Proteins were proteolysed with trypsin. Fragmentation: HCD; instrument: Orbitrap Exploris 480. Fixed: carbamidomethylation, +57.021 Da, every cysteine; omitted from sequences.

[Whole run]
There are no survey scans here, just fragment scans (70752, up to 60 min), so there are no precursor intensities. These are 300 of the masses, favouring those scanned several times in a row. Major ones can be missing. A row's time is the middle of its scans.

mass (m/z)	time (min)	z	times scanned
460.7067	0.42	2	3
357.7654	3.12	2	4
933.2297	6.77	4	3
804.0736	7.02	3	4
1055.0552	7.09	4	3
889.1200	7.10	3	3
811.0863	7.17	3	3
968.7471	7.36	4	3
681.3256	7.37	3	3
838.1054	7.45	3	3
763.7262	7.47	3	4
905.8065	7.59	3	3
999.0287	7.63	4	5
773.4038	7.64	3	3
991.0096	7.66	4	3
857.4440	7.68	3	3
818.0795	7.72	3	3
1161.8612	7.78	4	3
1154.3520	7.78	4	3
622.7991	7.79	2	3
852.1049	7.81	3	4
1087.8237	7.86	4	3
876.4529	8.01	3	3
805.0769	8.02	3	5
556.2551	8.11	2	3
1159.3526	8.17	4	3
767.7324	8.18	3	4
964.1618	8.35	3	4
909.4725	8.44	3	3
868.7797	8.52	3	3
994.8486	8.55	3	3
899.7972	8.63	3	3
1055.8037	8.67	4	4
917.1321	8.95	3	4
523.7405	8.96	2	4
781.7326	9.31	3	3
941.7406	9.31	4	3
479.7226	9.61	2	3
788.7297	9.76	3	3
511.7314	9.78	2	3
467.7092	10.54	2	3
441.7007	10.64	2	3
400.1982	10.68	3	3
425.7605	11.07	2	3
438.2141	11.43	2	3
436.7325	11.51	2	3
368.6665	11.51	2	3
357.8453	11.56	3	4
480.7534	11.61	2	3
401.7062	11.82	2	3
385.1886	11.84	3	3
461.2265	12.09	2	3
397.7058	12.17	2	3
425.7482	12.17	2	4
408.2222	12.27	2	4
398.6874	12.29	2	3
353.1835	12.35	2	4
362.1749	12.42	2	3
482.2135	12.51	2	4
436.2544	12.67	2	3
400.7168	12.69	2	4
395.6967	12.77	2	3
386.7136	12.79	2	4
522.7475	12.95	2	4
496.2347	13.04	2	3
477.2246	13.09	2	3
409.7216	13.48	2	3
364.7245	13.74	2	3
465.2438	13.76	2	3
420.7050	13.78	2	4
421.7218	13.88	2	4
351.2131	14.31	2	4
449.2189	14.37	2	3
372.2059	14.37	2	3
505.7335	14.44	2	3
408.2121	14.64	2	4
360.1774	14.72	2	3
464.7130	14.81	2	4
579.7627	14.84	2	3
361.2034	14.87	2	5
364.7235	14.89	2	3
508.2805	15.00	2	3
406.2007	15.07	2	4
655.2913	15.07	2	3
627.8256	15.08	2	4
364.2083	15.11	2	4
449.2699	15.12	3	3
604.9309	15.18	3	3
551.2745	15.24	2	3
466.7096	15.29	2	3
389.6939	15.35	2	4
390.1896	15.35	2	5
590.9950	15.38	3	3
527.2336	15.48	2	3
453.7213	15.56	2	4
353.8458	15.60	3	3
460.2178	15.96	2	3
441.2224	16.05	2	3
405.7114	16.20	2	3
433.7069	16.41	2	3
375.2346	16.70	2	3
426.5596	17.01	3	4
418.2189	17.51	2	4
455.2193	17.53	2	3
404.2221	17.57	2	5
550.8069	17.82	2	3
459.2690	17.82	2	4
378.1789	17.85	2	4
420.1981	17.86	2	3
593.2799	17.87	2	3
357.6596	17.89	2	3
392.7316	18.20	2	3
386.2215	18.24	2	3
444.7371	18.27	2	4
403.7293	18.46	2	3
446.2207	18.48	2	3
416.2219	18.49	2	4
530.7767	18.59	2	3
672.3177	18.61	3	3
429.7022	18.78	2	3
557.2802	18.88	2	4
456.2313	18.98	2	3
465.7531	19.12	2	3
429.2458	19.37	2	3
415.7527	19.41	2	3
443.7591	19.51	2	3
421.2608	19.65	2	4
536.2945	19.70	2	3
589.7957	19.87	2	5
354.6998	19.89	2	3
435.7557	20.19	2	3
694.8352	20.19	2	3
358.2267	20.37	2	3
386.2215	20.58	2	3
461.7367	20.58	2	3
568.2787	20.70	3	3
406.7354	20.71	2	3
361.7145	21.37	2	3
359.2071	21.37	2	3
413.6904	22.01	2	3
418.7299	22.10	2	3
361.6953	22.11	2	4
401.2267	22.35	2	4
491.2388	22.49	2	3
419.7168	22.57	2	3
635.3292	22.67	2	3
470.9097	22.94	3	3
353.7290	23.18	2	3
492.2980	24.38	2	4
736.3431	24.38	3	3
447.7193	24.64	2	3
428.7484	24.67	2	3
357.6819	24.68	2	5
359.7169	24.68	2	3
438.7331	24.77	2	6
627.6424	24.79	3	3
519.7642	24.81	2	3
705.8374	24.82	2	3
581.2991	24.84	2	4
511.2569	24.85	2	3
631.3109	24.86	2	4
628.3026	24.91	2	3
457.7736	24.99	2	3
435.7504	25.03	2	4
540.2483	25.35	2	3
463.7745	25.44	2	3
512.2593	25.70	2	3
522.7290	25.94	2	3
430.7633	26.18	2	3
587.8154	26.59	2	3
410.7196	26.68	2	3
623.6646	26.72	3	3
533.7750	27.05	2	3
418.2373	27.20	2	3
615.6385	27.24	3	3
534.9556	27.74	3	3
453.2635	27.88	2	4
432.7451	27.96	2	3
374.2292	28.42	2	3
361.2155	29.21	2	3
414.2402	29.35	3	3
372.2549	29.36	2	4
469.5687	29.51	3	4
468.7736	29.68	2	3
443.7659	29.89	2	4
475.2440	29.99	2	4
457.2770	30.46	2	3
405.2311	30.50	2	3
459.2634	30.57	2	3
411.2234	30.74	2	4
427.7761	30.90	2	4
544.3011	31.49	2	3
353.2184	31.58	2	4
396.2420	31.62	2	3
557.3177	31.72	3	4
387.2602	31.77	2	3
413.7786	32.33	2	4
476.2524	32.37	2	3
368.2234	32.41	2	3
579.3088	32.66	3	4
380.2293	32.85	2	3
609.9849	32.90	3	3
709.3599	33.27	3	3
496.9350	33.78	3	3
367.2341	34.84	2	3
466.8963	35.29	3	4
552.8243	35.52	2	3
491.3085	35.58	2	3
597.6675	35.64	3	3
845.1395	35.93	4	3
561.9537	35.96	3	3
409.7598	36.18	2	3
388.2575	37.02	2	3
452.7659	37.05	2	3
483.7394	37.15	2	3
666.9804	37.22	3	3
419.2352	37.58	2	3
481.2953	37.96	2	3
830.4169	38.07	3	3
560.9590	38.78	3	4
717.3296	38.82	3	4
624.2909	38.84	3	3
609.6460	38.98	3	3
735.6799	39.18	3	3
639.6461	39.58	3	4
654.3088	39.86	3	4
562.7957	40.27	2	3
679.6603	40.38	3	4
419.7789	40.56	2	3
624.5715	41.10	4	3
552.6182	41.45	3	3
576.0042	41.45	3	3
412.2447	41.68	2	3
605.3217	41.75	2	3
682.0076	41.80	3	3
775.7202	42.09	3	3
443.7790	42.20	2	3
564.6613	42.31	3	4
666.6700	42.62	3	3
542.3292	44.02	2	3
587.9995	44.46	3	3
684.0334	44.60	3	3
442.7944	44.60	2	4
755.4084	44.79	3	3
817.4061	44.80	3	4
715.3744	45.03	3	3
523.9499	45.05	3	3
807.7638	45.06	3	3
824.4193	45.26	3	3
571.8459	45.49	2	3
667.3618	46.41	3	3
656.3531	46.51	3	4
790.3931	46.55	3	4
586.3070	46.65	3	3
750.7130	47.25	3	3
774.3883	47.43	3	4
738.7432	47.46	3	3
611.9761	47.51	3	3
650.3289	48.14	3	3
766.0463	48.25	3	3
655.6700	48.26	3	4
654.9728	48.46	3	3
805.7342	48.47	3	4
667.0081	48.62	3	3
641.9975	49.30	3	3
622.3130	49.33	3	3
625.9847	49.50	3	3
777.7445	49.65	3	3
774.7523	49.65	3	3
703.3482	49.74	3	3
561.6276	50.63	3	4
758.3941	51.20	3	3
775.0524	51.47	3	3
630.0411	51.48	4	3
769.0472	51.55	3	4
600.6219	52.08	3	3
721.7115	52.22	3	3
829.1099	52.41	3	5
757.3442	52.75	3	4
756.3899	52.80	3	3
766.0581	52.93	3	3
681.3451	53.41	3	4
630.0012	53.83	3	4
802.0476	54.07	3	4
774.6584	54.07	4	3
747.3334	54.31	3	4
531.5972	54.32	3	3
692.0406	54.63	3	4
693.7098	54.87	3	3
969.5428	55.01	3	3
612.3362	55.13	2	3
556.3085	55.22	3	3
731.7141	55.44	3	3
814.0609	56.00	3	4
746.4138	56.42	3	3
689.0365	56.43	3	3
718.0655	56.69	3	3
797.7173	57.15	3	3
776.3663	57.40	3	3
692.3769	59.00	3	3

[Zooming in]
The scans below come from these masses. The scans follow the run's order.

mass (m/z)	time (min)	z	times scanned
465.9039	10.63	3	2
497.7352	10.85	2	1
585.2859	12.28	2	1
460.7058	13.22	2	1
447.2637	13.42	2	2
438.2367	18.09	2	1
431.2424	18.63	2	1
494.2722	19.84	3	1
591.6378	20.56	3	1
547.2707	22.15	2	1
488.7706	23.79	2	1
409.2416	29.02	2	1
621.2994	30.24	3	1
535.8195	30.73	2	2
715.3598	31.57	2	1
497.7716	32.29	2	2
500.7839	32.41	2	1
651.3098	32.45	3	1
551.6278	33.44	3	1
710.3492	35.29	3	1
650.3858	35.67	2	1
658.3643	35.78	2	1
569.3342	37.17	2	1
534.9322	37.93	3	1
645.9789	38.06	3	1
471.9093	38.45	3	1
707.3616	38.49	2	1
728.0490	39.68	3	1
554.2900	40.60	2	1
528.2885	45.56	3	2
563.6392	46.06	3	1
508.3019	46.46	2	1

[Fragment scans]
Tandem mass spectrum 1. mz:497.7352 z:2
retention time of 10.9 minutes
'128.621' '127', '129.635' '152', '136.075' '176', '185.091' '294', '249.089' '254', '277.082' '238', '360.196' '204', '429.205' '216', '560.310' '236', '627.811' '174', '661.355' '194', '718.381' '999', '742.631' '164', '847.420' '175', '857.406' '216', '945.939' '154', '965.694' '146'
First choice: M[Oxidation]EGTTVNAR
Match confidence: 0.95
Other candidates: none
Peak assignments:
718.381 y7
249.089 a2
277.082 b2
560.310 y5
360.196 y3
661.355 y6
847.420 y8

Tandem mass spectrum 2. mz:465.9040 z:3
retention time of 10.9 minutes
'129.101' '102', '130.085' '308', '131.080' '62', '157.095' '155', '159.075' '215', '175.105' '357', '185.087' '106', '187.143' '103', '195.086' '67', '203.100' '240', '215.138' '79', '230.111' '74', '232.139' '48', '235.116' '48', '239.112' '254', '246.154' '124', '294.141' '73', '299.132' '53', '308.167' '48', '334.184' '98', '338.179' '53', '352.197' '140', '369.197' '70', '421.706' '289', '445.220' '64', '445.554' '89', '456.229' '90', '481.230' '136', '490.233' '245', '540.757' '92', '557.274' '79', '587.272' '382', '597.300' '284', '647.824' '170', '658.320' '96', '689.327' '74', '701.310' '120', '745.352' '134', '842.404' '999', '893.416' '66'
First choice: TTITHPSTTSHGR
Match confidence: 0.99
Other candidates: none
Peak assignments:
842.404 y8
175.105 a2
421.706 y8++
597.300 y11++
239.112 int TH
490.233 y9++
203.100 b2
647.824 y12++
352.197 int ITH
481.230 y9-H2O++
745.352 y7
185.087 b2-H2O
187.143 int TI-CO
334.184 int ITH-H2O
658.320 y6
540.757 y10++
456.229 y4
557.274 y5
215.138 int TI
369.197 y3
195.086 int HG
232.139 y2
235.116 int HP

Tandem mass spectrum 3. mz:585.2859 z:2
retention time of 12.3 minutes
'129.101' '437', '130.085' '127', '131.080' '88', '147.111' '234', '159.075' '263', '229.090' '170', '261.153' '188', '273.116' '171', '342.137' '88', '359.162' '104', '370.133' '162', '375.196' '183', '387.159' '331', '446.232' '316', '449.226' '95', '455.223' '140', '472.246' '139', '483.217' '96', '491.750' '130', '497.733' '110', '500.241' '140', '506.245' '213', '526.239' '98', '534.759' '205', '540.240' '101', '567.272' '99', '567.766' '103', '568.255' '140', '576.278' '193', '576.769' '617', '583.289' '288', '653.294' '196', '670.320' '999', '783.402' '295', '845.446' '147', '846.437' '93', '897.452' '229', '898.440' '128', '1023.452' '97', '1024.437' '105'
First choice: TGNNISHANNK
Match confidence: 0.99
Other candidates: none
Peak assignments:
670.320 y6
576.769 parent-NH3++
129.101 y1-H2O
387.159 b4
446.232 y4
783.402 y7
583.289 y5
159.075 b2
147.111 y1
897.452 y8
506.245 y9++
534.759 y10++
653.294 y6-NH3
576.278 parent-H2O++
261.153 y2
375.196 y3
273.116 b3
229.090 int NN
370.133 b4-NH3
500.241 b5
472.246 a5
130.085 y1-NH3
497.733 y9-NH3++
359.162 a4
526.239 y10-NH3++
1023.452 b10
483.217 b5-NH3
449.226 y8++
131.080 a2

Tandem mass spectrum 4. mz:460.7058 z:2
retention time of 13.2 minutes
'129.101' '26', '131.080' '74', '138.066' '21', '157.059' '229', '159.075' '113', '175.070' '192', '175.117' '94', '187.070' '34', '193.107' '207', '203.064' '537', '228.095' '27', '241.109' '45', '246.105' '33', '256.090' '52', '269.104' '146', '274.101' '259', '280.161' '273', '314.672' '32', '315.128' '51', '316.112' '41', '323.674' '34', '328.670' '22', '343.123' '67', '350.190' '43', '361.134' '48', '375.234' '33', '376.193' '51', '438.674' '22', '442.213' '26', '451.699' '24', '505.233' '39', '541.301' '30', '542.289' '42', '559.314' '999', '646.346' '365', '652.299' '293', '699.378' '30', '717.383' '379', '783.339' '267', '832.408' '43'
First choice: HMFESGGR
Match confidence: 0.99
Other candidates: none
Peak assignments:
652.299 y6
783.339 y7
269.104 b2
175.117 y1
376.193 y4
241.109 a2
505.233 y5
451.699 parent-H2O++

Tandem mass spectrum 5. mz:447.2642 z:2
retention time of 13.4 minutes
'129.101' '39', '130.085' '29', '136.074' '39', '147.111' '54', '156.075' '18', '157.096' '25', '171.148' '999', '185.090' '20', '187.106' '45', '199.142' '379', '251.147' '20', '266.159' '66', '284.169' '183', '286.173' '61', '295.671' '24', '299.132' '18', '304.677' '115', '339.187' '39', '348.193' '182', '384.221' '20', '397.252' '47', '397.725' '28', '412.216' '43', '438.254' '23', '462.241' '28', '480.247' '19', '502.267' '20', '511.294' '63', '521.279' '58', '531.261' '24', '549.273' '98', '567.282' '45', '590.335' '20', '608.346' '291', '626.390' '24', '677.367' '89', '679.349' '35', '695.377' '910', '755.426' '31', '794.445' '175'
First choice: VVTGYARK
Match confidence: 0.40
Other candidates: none
Peak assignments:
171.148 a2
695.377 y6
199.142 b2
348.193 y6++
794.445 y7
677.367 y6-H2O
147.111 y1
339.187 y6-H2O++
129.101 y1-H2O
136.074 imm. Y
130.085 y1-NH3
397.725 y7++
438.254 parent-H2O++
502.267 b5-H2O

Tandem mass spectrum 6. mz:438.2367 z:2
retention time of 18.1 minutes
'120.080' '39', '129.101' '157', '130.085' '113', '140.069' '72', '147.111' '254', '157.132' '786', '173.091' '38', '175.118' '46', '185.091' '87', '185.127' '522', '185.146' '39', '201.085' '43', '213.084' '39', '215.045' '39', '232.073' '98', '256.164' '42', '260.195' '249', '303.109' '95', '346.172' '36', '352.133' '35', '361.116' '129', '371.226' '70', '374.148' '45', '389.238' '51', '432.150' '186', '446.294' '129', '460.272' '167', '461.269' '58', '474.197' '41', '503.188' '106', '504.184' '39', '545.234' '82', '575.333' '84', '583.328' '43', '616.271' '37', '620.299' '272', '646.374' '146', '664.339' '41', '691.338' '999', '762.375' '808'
First choice: ALACAELK
Match confidence: 0.98
Other candidates: none
Peak assignments:
691.338 y6
157.132 a2
185.127 b2
620.299 y5
147.111 y1
260.195 y2
432.150 int ACAE
460.272 y4
129.101 y1-H2O
361.116 int CAE
130.085 y1-NH3
232.073 int AC
303.109 int ACA
371.226 y3-H2O
389.238 y3
201.085 int AE
256.164 b3
474.197 int CAEL
173.091 int AE-CO
616.271 b6
346.172 y6++

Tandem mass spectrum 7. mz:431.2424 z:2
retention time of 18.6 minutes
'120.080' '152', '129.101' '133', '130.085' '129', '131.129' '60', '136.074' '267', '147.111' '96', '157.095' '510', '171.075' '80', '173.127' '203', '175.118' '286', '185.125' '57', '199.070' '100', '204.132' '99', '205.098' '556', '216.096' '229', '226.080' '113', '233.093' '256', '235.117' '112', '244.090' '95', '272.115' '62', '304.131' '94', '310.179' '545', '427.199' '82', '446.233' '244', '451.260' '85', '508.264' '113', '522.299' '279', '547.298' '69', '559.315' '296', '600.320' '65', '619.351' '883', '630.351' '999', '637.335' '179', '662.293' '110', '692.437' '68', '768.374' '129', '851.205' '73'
First choice: not identified

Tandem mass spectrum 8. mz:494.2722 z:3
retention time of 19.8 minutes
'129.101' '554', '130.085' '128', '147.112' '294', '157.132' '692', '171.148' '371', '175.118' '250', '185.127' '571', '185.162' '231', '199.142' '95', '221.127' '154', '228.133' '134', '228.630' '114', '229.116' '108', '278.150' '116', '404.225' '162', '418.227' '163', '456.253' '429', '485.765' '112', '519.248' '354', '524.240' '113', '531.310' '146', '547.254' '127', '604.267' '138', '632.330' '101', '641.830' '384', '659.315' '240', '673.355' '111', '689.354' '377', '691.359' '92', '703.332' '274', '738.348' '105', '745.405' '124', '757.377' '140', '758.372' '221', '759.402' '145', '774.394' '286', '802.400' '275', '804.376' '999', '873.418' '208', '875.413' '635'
First choice: VVHKEEDLIEAAK
Match confidence: 0.99
Other candidates: none
Peak assignments:
129.101 y1-H2O
641.830 y11++
171.148 a2
147.112 y1
418.227 y4
531.310 y5
130.085 y1-NH3
632.330 b11++
199.142 b2
691.359 y12++
Looks chimeric with: IADGLDAASR, 2+, precursor 494.75. Ions: y1 175.118, b2 185.127, y5 519.248, y7 689.354, y8 804.376, y9 875.413

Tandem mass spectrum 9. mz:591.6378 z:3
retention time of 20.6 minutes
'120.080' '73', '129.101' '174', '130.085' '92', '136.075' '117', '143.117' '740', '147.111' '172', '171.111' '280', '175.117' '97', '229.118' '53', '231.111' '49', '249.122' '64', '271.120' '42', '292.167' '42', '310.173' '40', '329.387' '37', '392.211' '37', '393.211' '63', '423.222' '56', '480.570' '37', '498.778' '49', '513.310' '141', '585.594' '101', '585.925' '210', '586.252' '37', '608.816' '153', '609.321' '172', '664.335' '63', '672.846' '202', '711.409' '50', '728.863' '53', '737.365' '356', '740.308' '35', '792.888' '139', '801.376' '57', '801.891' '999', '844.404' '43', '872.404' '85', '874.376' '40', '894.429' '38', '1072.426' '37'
First choice: AVEEQGYREPTPIQR
Match confidence: 0.99
Other candidates: none
Peak assignments:
801.891 y13++
143.117 a2
737.365 y12++
171.111 b2
672.846 y11++
609.321 y10++ iso1
608.816 y10++
513.310 y4
792.888 y13-H2O++
136.075 imm. Y
175.117 y1
664.335 y11-NH3++
728.863 y12-NH3++
229.118 int VE
711.409 y6
498.778 y8++

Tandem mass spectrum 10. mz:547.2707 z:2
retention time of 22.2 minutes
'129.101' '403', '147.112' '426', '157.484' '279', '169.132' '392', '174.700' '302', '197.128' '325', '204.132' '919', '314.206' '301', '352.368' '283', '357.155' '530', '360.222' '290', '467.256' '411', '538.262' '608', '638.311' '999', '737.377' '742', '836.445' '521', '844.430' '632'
First choice: CPVVYDGVGK
Match confidence: 0.99
Other candidates: none
Peak assignments:
638.311 y6
204.132 y2
737.377 y7
538.262 parent-H2O++
357.155 b3
836.445 y8
147.112 y1
467.256 y9++
129.101 y1-H2O
169.132 int PV-CO
197.128 int PV
360.222 y4

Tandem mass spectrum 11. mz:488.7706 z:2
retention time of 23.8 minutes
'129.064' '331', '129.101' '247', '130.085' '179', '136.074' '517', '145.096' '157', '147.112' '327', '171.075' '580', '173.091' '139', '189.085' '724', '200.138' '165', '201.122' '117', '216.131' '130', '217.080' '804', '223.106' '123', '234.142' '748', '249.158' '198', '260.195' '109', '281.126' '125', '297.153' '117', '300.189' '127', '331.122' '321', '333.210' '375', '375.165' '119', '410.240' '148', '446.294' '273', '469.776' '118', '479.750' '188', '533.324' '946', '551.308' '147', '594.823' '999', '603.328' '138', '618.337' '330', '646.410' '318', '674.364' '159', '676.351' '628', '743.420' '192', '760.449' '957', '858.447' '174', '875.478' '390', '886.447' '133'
First choice: TDNLSLVSK
Match confidence: 0.99
Other candidates: none
Peak assignments:
760.449 y7
533.324 y5
217.080 b2
234.142 y2
189.085 a2
875.478 y8
333.210 y3
147.112 y1
331.122 b3
646.410 y6
446.294 y4
129.101 y1-H2O
743.420 y7-NH3
130.085 y1-NH3
858.447 y8-NH3
216.131 y2-H2O
300.189 int SLV
201.122 int LS

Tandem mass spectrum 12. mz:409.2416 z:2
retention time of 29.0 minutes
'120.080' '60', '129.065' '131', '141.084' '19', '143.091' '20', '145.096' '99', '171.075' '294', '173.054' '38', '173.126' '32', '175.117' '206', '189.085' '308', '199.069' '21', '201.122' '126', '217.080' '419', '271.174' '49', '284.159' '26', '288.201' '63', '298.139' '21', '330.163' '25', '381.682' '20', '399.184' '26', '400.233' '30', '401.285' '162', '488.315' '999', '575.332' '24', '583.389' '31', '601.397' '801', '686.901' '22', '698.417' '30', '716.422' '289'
First choice: TDISLIR
Match confidence: 0.98
Other candidates: none
Peak assignments:
488.315 y4
601.397 y5
217.080 b2
189.085 a2
716.422 y6
175.117 y1
401.285 y3
201.122 int IS
288.201 y2
271.174 y2-NH3
173.126 int IS-CO
583.389 y5-H2O
400.233 parent-H2O++
698.417 y6-H2O
399.184 b4-H2O
330.163 b3
199.069 b2-H2O

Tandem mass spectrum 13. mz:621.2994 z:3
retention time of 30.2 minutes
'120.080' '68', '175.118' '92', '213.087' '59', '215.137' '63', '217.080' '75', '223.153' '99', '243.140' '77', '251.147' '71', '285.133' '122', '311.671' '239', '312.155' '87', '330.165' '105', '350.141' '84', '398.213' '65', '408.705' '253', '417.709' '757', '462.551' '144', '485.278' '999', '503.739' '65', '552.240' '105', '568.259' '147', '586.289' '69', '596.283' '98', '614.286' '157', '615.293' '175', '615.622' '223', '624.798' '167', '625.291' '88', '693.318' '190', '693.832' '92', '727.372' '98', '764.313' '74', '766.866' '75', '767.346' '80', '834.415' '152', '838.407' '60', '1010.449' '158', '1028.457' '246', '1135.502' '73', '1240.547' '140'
First choice: ESIFHIEGDPDHPVNR
Match confidence: 0.99
Other candidates: none
Peak assignments:
485.278 y4
417.709 y7++
408.705 y7-H2O++
1028.457 b9
311.671 y5++
615.622 parent-NH3+++
693.318 y12++
615.293 parent-H2O+++
624.798 y11++
1010.449 b9-H2O
614.286 b5
834.415 y7
568.259 y10++
1240.547 b11
285.133 int FH
330.165 b3
223.153 int HI-CO
596.283 b5-H2O
727.372 b6
175.118 y1
312.155 b3-H2O
350.141 int PDH
243.140 y4++
766.866 y13++
217.080 b2
1135.502 y10
251.147 int HI
586.289 a5
120.080 imm. F
398.213 int IFH
503.739 y9++
838.407 b7-H2O
213.087 int DP

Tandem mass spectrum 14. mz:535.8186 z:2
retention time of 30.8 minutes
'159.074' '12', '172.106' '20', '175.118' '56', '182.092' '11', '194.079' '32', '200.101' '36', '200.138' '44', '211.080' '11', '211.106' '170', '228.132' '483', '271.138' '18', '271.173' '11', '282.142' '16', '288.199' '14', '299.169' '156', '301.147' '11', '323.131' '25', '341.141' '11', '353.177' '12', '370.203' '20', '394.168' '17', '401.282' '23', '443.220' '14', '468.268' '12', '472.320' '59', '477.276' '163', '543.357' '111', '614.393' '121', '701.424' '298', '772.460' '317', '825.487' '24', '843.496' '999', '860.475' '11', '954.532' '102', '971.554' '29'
First choice: VQAASAAALLR
Match confidence: 0.99
Other candidates: none
Peak assignments:
843.496 y9
228.132 b2
772.460 y8
701.424 y7
211.106 b2-NH3
477.276 y10-H2O++
299.169 b3
614.393 y6
543.357 y5
954.532 y10-NH3
472.320 y4
175.118 y1
200.138 a2
200.101 int QA
971.554 y10
825.487 y9-H2O
401.282 y3
172.106 int QA-CO
370.203 b4
271.138 int QAA
282.142 b3-NH3
288.199 y2
353.177 b4-NH3
159.074 int AS
301.147 int AASA
271.173 a3

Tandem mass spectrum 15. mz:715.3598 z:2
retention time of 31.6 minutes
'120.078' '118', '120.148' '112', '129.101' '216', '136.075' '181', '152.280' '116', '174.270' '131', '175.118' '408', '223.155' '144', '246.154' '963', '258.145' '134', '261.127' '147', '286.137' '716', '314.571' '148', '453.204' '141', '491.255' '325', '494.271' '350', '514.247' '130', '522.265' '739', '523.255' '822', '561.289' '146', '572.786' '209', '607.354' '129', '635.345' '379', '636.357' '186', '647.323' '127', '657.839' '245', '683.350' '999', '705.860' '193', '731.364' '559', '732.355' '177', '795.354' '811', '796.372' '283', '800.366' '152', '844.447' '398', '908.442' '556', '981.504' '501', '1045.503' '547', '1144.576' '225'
First choice: DGLVHISM[Oxidation]LSDAR
Match confidence: 0.99
Other candidates: none
Peak assignments:
683.350 parent-CH4SO++
246.154 y2
523.255 y9++
795.354 y7
522.265 b5
286.137 b3
731.364 y7-CH4SO
908.442 y8
1045.503 y9
981.504 y9-CH4SO
175.118 y1
844.447 y8-CH4SO
635.345 b6
494.271 a5
491.255 y9-CH4SO++
657.839 y12++
1144.576 y10
572.786 y10++
561.289 y5
258.145 a3
514.247 y9-H2O++
607.354 a6

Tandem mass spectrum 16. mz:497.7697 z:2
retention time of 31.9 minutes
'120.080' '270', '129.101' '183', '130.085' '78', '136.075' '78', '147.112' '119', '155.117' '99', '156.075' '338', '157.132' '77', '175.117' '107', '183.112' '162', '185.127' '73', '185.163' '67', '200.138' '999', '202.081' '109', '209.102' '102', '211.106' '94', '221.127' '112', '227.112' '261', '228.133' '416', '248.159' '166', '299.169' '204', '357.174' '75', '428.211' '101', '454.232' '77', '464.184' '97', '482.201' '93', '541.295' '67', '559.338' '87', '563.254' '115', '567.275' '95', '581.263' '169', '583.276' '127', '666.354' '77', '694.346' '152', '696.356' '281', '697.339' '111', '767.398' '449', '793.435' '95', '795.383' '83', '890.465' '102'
First choice: NLALENIAH
Match confidence: 0.99
Other candidates: none
Peak assignments:
200.138 a2
767.398 y7
228.133 b2
156.075 y1
696.356 y6
227.112 y2
299.169 b3
583.276 y5
209.102 y2-H2O
428.211 int ALEN
211.106 b2-NH3
157.132 int LA-CO
454.232 y4
357.174 int LEN
185.127 int LA
541.295 b5

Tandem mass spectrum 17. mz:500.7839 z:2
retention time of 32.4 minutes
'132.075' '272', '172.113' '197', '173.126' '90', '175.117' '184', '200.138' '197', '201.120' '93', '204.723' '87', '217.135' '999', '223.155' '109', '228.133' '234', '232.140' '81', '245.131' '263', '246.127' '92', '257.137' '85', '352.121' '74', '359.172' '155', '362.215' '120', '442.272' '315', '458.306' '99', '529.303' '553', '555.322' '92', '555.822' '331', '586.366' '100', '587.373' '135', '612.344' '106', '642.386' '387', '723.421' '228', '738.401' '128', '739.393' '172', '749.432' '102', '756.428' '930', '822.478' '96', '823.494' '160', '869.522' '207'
First choice: MLNLSPVAR
Match confidence: 0.99
Other candidates: none
Peak assignments:
217.135 a2
756.428 y7
529.303 y5
642.386 y6
442.272 y4
245.131 b2
228.133 int LN
200.138 int LN-CO
175.117 y1
359.172 b3
201.120 int LS
173.126 int LS-CO

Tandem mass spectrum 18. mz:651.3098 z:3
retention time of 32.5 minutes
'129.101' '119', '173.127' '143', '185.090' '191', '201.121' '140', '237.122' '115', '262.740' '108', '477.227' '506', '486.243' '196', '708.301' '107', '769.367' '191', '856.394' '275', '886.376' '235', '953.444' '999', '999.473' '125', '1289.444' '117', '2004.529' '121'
First choice: ISVM[Oxidation]GHGMGIPSCSIYAR
Match confidence: 0.55
Other candidates: ISVMGHGM[Oxidation]GIPSCSIYAR (0.35)
The peaks do not settle the modification site.
Peak assignments (first sequence):
953.444 y8
477.227 y8++
856.394 y7
886.376 b9
486.243 b5-H2O
185.090 int PS
769.367 y6
173.127 a2
201.121 b2
999.473 b10
708.301 int PSCSIY

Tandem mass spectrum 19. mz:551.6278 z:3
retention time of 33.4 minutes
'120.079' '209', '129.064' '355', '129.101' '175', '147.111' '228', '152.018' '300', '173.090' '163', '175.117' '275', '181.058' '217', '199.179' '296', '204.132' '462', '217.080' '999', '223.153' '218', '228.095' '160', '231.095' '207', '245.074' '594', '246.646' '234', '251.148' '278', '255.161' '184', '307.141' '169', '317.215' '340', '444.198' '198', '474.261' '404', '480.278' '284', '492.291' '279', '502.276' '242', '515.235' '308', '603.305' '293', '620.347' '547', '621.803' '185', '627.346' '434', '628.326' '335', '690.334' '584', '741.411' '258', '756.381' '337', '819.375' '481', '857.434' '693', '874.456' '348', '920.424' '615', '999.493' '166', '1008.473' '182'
First choice: HILQQLTESEGLER
Match confidence: 0.90
Other candidates: none
Peak assignments:
920.424 y8
690.334 y6
620.347 b5
819.375 y7
474.261 y4
603.305 y5
492.291 b4
251.148 b2
175.117 y1
246.646 b4++
223.153 a2
Looks chimeric with: DETEFYLGK, 2+, precursor 551.26. Ions: y1 147.111, y2 204.132, b2 245.074, y3 317.215, y4 480.278, y5 627.346, y6 756.381, y7 857.434

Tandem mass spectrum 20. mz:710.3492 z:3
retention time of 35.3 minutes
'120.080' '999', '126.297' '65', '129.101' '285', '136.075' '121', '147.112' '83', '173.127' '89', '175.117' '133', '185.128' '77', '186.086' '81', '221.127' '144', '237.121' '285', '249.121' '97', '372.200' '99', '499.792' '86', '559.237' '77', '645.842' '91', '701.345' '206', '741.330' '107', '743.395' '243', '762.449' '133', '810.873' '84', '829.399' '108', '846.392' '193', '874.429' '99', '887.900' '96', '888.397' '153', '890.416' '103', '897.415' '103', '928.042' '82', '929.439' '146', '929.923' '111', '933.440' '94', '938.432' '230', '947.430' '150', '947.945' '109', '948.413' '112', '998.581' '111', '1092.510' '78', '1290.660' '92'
First choice: none found

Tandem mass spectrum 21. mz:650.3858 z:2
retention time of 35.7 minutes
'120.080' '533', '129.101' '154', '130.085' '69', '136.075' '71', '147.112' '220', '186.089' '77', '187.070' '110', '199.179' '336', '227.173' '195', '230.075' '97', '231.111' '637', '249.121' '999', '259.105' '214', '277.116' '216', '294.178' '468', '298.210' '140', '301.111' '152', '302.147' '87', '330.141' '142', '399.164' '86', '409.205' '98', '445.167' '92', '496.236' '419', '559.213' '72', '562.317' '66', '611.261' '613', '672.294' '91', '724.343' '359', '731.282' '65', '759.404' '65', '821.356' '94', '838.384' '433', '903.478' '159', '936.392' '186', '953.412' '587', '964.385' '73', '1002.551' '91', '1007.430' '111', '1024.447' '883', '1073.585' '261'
First choice: IIAVNVQGITGSK
Match confidence: 0.90
Other candidates: none
Peak assignments:
199.179 a2
1073.585 y11
147.112 y1
227.173 b2
903.478 y9
129.101 y1-H2O
298.210 b3
1002.551 y10
130.085 y1-NH3
562.317 y6

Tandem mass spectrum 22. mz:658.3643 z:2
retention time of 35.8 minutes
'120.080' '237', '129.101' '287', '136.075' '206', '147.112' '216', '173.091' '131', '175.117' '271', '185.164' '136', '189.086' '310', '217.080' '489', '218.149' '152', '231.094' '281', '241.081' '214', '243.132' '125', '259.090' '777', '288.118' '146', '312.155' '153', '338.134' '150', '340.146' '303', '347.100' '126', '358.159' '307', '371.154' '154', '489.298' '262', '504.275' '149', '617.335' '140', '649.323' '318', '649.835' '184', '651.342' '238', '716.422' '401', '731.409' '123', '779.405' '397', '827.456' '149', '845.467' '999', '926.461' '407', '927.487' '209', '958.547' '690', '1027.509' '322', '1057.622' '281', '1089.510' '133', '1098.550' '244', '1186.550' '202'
First choice: EEVIENLGTIAK
Match confidence: 0.90
Other candidates: none
Peak assignments:
845.467 y8
259.090 b2
958.547 y9
716.422 y7
358.159 b3
340.146 b3-H2O
129.101 y1-H2O
1057.622 y10
231.094 a2
489.298 y5
1098.550 b10
147.112 y1
241.081 b2-H2O
649.835 parent-NH3++
218.149 y2
827.456 y8-H2O
243.132 int IE
Looks chimeric with: SEATFQFTVER, 2+, precursor 657.82. Ions: y1 175.117, b2 217.080, b3 288.118, y4 504.275, y5 651.342, y7 926.461, y8 1027.509

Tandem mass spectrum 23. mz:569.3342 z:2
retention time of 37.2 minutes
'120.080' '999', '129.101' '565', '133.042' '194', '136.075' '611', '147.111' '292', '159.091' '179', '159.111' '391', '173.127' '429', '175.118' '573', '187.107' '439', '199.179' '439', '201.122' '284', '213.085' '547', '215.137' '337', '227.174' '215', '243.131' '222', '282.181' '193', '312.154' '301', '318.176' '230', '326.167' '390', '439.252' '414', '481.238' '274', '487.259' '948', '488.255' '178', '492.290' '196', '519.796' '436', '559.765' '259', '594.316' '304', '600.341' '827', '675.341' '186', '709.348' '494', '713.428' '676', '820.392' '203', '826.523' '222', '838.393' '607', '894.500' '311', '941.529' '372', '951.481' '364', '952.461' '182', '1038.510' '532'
First choice: VPDILIGTPGR
Match confidence: 0.99
Other candidates: none
Peak assignments:
487.259 y5
600.341 y6
713.428 y7
175.118 y1
519.796 y10++
439.252 int PDIL
326.167 int PDI
941.529 y9
312.154 b3

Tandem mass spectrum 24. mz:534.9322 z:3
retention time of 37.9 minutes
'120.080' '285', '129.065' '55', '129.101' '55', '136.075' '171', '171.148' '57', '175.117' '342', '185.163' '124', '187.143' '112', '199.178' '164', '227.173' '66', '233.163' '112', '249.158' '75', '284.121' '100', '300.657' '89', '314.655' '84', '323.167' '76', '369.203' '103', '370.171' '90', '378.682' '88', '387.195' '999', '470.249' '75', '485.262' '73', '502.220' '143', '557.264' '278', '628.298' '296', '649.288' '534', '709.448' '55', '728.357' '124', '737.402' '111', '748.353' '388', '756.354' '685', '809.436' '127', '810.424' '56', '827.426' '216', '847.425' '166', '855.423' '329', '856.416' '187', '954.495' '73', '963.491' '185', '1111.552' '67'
First choice: DRDGLAQVVFDPDR
Match confidence: 0.99
Other candidates: none
Peak assignments:
387.195 y3
756.354 b7
649.288 y5
748.353 y6
175.117 y1
855.423 b8
628.298 b6
120.080 imm. F
557.264 b5
827.426 a8
847.425 y7
502.220 y4
728.357 a7
370.171 y3-NH3
378.682 b7++
314.655 b6++
954.495 b9

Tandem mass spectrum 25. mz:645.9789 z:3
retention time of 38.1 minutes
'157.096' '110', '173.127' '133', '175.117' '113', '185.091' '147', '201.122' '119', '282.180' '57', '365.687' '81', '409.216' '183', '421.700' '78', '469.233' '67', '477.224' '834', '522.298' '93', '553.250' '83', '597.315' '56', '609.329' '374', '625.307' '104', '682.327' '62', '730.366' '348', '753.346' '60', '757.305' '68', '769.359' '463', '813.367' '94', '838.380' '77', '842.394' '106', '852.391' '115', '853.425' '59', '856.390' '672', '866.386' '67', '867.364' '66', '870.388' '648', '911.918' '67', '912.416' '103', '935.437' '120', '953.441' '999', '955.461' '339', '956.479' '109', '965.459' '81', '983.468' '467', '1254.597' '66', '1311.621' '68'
First choice: ISVMGHGMGIPSCSIYAR
Match confidence: 0.99
Other candidates: none
Peak assignments:
953.441 y8
477.224 y8++
856.390 y7
870.388 b9
983.468 b10
769.359 y6
609.329 y5
409.216 y3
185.091 int PS
173.127 a2
935.437 y8-H2O
201.122 b2
175.117 y1
157.096 int PS-CO
842.394 a9
625.307 b6
912.416 y17++ iso1
813.367 b8
522.298 y4
965.459 b10-H2O
838.380 y7-H2O
911.918 y17++
682.327 b7
753.346 y14++
282.180 b3-H2O
597.315 a6

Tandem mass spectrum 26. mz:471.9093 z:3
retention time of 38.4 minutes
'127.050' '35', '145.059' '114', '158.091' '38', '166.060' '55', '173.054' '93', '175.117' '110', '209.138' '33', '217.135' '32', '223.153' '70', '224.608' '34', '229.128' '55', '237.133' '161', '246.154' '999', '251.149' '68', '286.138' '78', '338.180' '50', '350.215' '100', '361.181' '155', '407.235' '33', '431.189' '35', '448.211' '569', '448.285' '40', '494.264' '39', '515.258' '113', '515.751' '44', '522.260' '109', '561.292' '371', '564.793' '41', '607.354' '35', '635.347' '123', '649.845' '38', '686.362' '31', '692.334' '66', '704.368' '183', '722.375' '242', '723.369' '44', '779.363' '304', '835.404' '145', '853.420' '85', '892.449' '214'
Compared with scan 15, the neutral mass is about 16.00 Da lighter. Shared peaks include that scan's b3, b5, b6, y1, y2 and y5. Shifted by that mass, divided by the ion's charge: that scan's y7 to 779.363, y8 to 892.449, y9++ to 515.258, y10++ to 564.793, y12++ to 649.845.
First choice: DGLVHISMLSDAR
Match confidence: 0.99
Other candidates: none
Peak assignments:
246.154 y2
448.211 y4
561.292 y5
779.363 y7
722.375 b7
892.449 y8
704.368 b7-H2O
237.133 int VH
361.181 y3
835.404 b8-H2O
635.347 b6
145.059 a2
515.258 y9++
175.117 y1
522.260 b5
350.215 int LVH
173.054 b2
853.420 b8
286.138 b3
223.153 int HI-CO
251.149 int HI
692.334 y6
229.128 y2-NH3
338.180 int HIS
564.793 y10++
494.264 a5
158.091 y1-NH3
649.845 y12++
607.354 a6
431.189 y4-NH3
224.608 y4++
209.138 int VH-CO
407.235 int GLVH

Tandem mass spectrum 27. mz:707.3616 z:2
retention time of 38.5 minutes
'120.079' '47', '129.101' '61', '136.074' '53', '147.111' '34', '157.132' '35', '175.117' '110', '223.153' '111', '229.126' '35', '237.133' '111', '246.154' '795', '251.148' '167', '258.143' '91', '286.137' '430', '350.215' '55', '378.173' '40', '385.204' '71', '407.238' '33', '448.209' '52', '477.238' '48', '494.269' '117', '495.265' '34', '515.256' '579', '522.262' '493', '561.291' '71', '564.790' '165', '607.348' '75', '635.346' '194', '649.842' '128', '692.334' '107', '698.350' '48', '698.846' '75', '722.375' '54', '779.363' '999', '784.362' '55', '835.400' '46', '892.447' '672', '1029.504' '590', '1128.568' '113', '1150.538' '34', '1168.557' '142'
Same neutral mass as scan 26, in a different charge state and at about the same time. Shared peaks include scan 26's y4, y5, y6, y7, y8, y9++, y10++ and y12++.
First choice: DGLVHISMLSDAR
Match confidence: 0.99
Other candidates: none
Peak assignments:
779.363 y7
246.154 y2
892.447 y8
1029.504 y9
515.256 y9++
522.262 b5
286.137 b3
635.346 b6
251.148 int HI
564.790 y10++
1168.557 b11
649.842 y12++
494.269 a5
1128.568 y10
237.133 int VH
223.153 int HI-CO
175.117 y1
692.334 y6
258.143 a3
698.846 parent-NH3++
607.348 a6
561.291 y5
385.204 b4
350.215 int LVH
722.375 b7
448.209 y4
698.350 parent-H2O++
835.400 b8-H2O
229.126 y2-NH3
1150.538 b11-H2O
407.238 int GLVH

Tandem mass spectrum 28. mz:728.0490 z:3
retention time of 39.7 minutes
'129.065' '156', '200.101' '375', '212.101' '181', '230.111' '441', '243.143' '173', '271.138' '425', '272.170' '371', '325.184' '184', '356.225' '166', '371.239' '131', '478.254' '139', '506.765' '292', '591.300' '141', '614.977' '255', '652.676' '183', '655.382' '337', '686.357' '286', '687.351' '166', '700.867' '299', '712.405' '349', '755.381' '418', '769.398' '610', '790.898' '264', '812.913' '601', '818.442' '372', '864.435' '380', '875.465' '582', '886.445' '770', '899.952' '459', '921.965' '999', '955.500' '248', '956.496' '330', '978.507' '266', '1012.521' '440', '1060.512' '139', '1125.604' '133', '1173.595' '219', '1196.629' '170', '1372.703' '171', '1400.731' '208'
First choice: AGAALAFAHGFNVHYGQVVPR
Match confidence: 0.99
Other candidates: none
Peak assignments:
899.952 y16++
271.138 b4
755.381 y13++
864.435 y15++
200.101 b3
818.442 y7
272.170 y2
655.382 y6
956.496 y17++
790.898 y14++
955.500 y8
243.143 a4
1372.703 y12
129.065 b2
478.254 y8++
371.239 y3

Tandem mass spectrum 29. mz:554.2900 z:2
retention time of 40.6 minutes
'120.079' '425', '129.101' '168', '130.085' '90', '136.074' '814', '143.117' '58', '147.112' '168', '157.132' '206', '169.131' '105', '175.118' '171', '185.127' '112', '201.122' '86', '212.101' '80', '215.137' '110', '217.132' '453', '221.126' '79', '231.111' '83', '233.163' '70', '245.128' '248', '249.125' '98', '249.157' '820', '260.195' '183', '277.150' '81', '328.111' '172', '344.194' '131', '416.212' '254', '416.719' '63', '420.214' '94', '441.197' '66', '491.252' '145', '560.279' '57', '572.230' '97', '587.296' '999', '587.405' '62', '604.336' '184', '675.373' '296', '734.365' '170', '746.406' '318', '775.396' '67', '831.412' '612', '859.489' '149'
First choice: YIPFPDDLK
Match confidence: 0.98
Other candidates: none
Peak assignments:
587.296 y5
249.157 a2
136.074 imm. Y
831.412 y7
217.132 int PF-CO
120.079 imm. F
416.212 y7++
245.128 int PF
260.195 y2
328.111 int PDD
734.365 y6
129.101 y1-H2O
147.112 y1
572.230 int PFPDD
130.085 y1-NH3
277.150 b2
441.197 int PDDL

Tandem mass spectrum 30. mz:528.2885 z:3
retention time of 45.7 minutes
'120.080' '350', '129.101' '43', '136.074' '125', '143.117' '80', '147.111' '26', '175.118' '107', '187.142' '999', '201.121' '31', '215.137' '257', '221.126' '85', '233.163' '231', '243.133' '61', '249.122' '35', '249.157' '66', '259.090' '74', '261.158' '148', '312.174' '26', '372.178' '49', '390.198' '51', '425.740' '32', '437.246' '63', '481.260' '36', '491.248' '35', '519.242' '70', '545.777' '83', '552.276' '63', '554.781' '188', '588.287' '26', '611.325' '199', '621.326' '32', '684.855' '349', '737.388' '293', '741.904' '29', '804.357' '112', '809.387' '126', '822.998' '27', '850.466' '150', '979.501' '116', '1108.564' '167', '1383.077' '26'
First choice: TLFLEEIGKDYVR
Match confidence: 0.99
Other candidates: none
Peak assignments:
187.142 a2
120.080 imm. F
684.855 y11++
737.388 y6
215.137 b2
233.163 int LF-CO
611.325 y10++
554.781 y9++
1108.564 y9
850.466 y7
261.158 int LF
136.074 imm. Y
175.118 y1
545.777 y9-H2O++
259.090 int EE
519.242 int FLEE
552.276 y4
437.246 y3
243.133 int LE
390.198 int FLE
481.260 y8-H2O++
425.740 y7++

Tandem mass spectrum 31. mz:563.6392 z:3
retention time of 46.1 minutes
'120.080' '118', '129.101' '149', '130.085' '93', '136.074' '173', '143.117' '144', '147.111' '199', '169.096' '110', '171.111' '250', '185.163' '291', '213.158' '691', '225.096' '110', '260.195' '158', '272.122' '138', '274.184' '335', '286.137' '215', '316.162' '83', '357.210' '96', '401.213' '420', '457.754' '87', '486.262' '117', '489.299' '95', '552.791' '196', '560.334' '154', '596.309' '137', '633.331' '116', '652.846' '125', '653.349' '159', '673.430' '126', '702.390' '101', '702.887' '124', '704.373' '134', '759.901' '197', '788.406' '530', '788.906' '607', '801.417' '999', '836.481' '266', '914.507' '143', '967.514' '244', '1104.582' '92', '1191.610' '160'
First choice: LGDVLSHMYLASAALK
Match confidence: 0.99
Other candidates: none
Peak assignments:
788.906 y15++ iso1
788.406 y15++
836.481 y8
171.111 b2
967.514 y9
286.137 b3
147.111 y1
759.901 y14++
552.791 y10++
136.074 imm. Y
1191.610 y11
653.349 y12++ iso1
260.195 y2
560.334 y6
129.101 y1-H2O
143.117 a2
272.122 int GDV
596.309 y11++
704.373 b7-H2O
652.846 y12++
702.887 y13++ iso1
225.096 int SH
702.390 y13++
489.299 y5
130.085 y1-NH3
1104.582 y10
Looks chimeric with: VLLPAFPDVR, 2+, precursor 563.83. Ions: b2 213.158, y2 274.184, y4 486.262, y5 633.331, y7 801.417, y8 914.507

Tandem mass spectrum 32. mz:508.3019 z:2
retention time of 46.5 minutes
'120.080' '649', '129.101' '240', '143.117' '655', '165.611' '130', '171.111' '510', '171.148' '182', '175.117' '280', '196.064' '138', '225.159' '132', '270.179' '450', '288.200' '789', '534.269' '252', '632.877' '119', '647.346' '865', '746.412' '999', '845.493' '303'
First choice: GLVVLMDIR
Match confidence: 0.99
Other candidates: none
Peak assignments:
746.412 y6
647.346 y5
288.200 y2
143.117 a2
171.111 b2
270.179 b3
845.493 y7
175.117 y1
534.269 y4

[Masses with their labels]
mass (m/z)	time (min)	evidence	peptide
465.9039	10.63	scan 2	TTITHPSTTSHGR
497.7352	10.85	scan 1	M[Oxidation]EGTTVNAR
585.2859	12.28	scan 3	TGNNISHANNK
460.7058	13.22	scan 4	HMFESGGR
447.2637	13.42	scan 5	VVTGYARK (only a guess)
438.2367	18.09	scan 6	ALACAELK
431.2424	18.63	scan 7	not assigned
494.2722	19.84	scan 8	VVHKEEDLIEAAK
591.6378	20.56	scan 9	AVEEQGYREPTPIQR
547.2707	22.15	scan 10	CPVVYDGVGK
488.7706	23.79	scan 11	TDNLSLVSK
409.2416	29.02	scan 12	TDISLIR
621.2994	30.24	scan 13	ESIFHIEGDPDHPVNR
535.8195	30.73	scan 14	VQAASAAALLR
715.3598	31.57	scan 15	DGLVHISM[Oxidation]LSDAR
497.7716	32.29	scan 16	NLALENIAH
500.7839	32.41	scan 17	MLNLSPVAR
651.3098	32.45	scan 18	ISVM[Oxidation]GHGMGIPSCSIYAR (site uncertain)
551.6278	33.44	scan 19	HILQQLTESEGLER
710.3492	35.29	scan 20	not assigned
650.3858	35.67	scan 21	IIAVNVQGITGSK
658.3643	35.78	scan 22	EEVIENLGTIAK
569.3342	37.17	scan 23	VPDILIGTPGR
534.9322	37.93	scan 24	DRDGLAQVVFDPDR
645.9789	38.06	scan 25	ISVMGHGMGIPSCSIYAR
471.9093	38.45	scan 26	DGLVHISMLSDAR
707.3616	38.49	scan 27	DGLVHISMLSDAR
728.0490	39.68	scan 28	AGAALAFAHGFNVHYGQVVPR
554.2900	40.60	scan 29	YIPFPDDLK
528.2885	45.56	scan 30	TLFLEEIGKDYVR
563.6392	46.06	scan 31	LGDVLSHMYLASAALK
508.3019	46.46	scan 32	GLVVLMDIR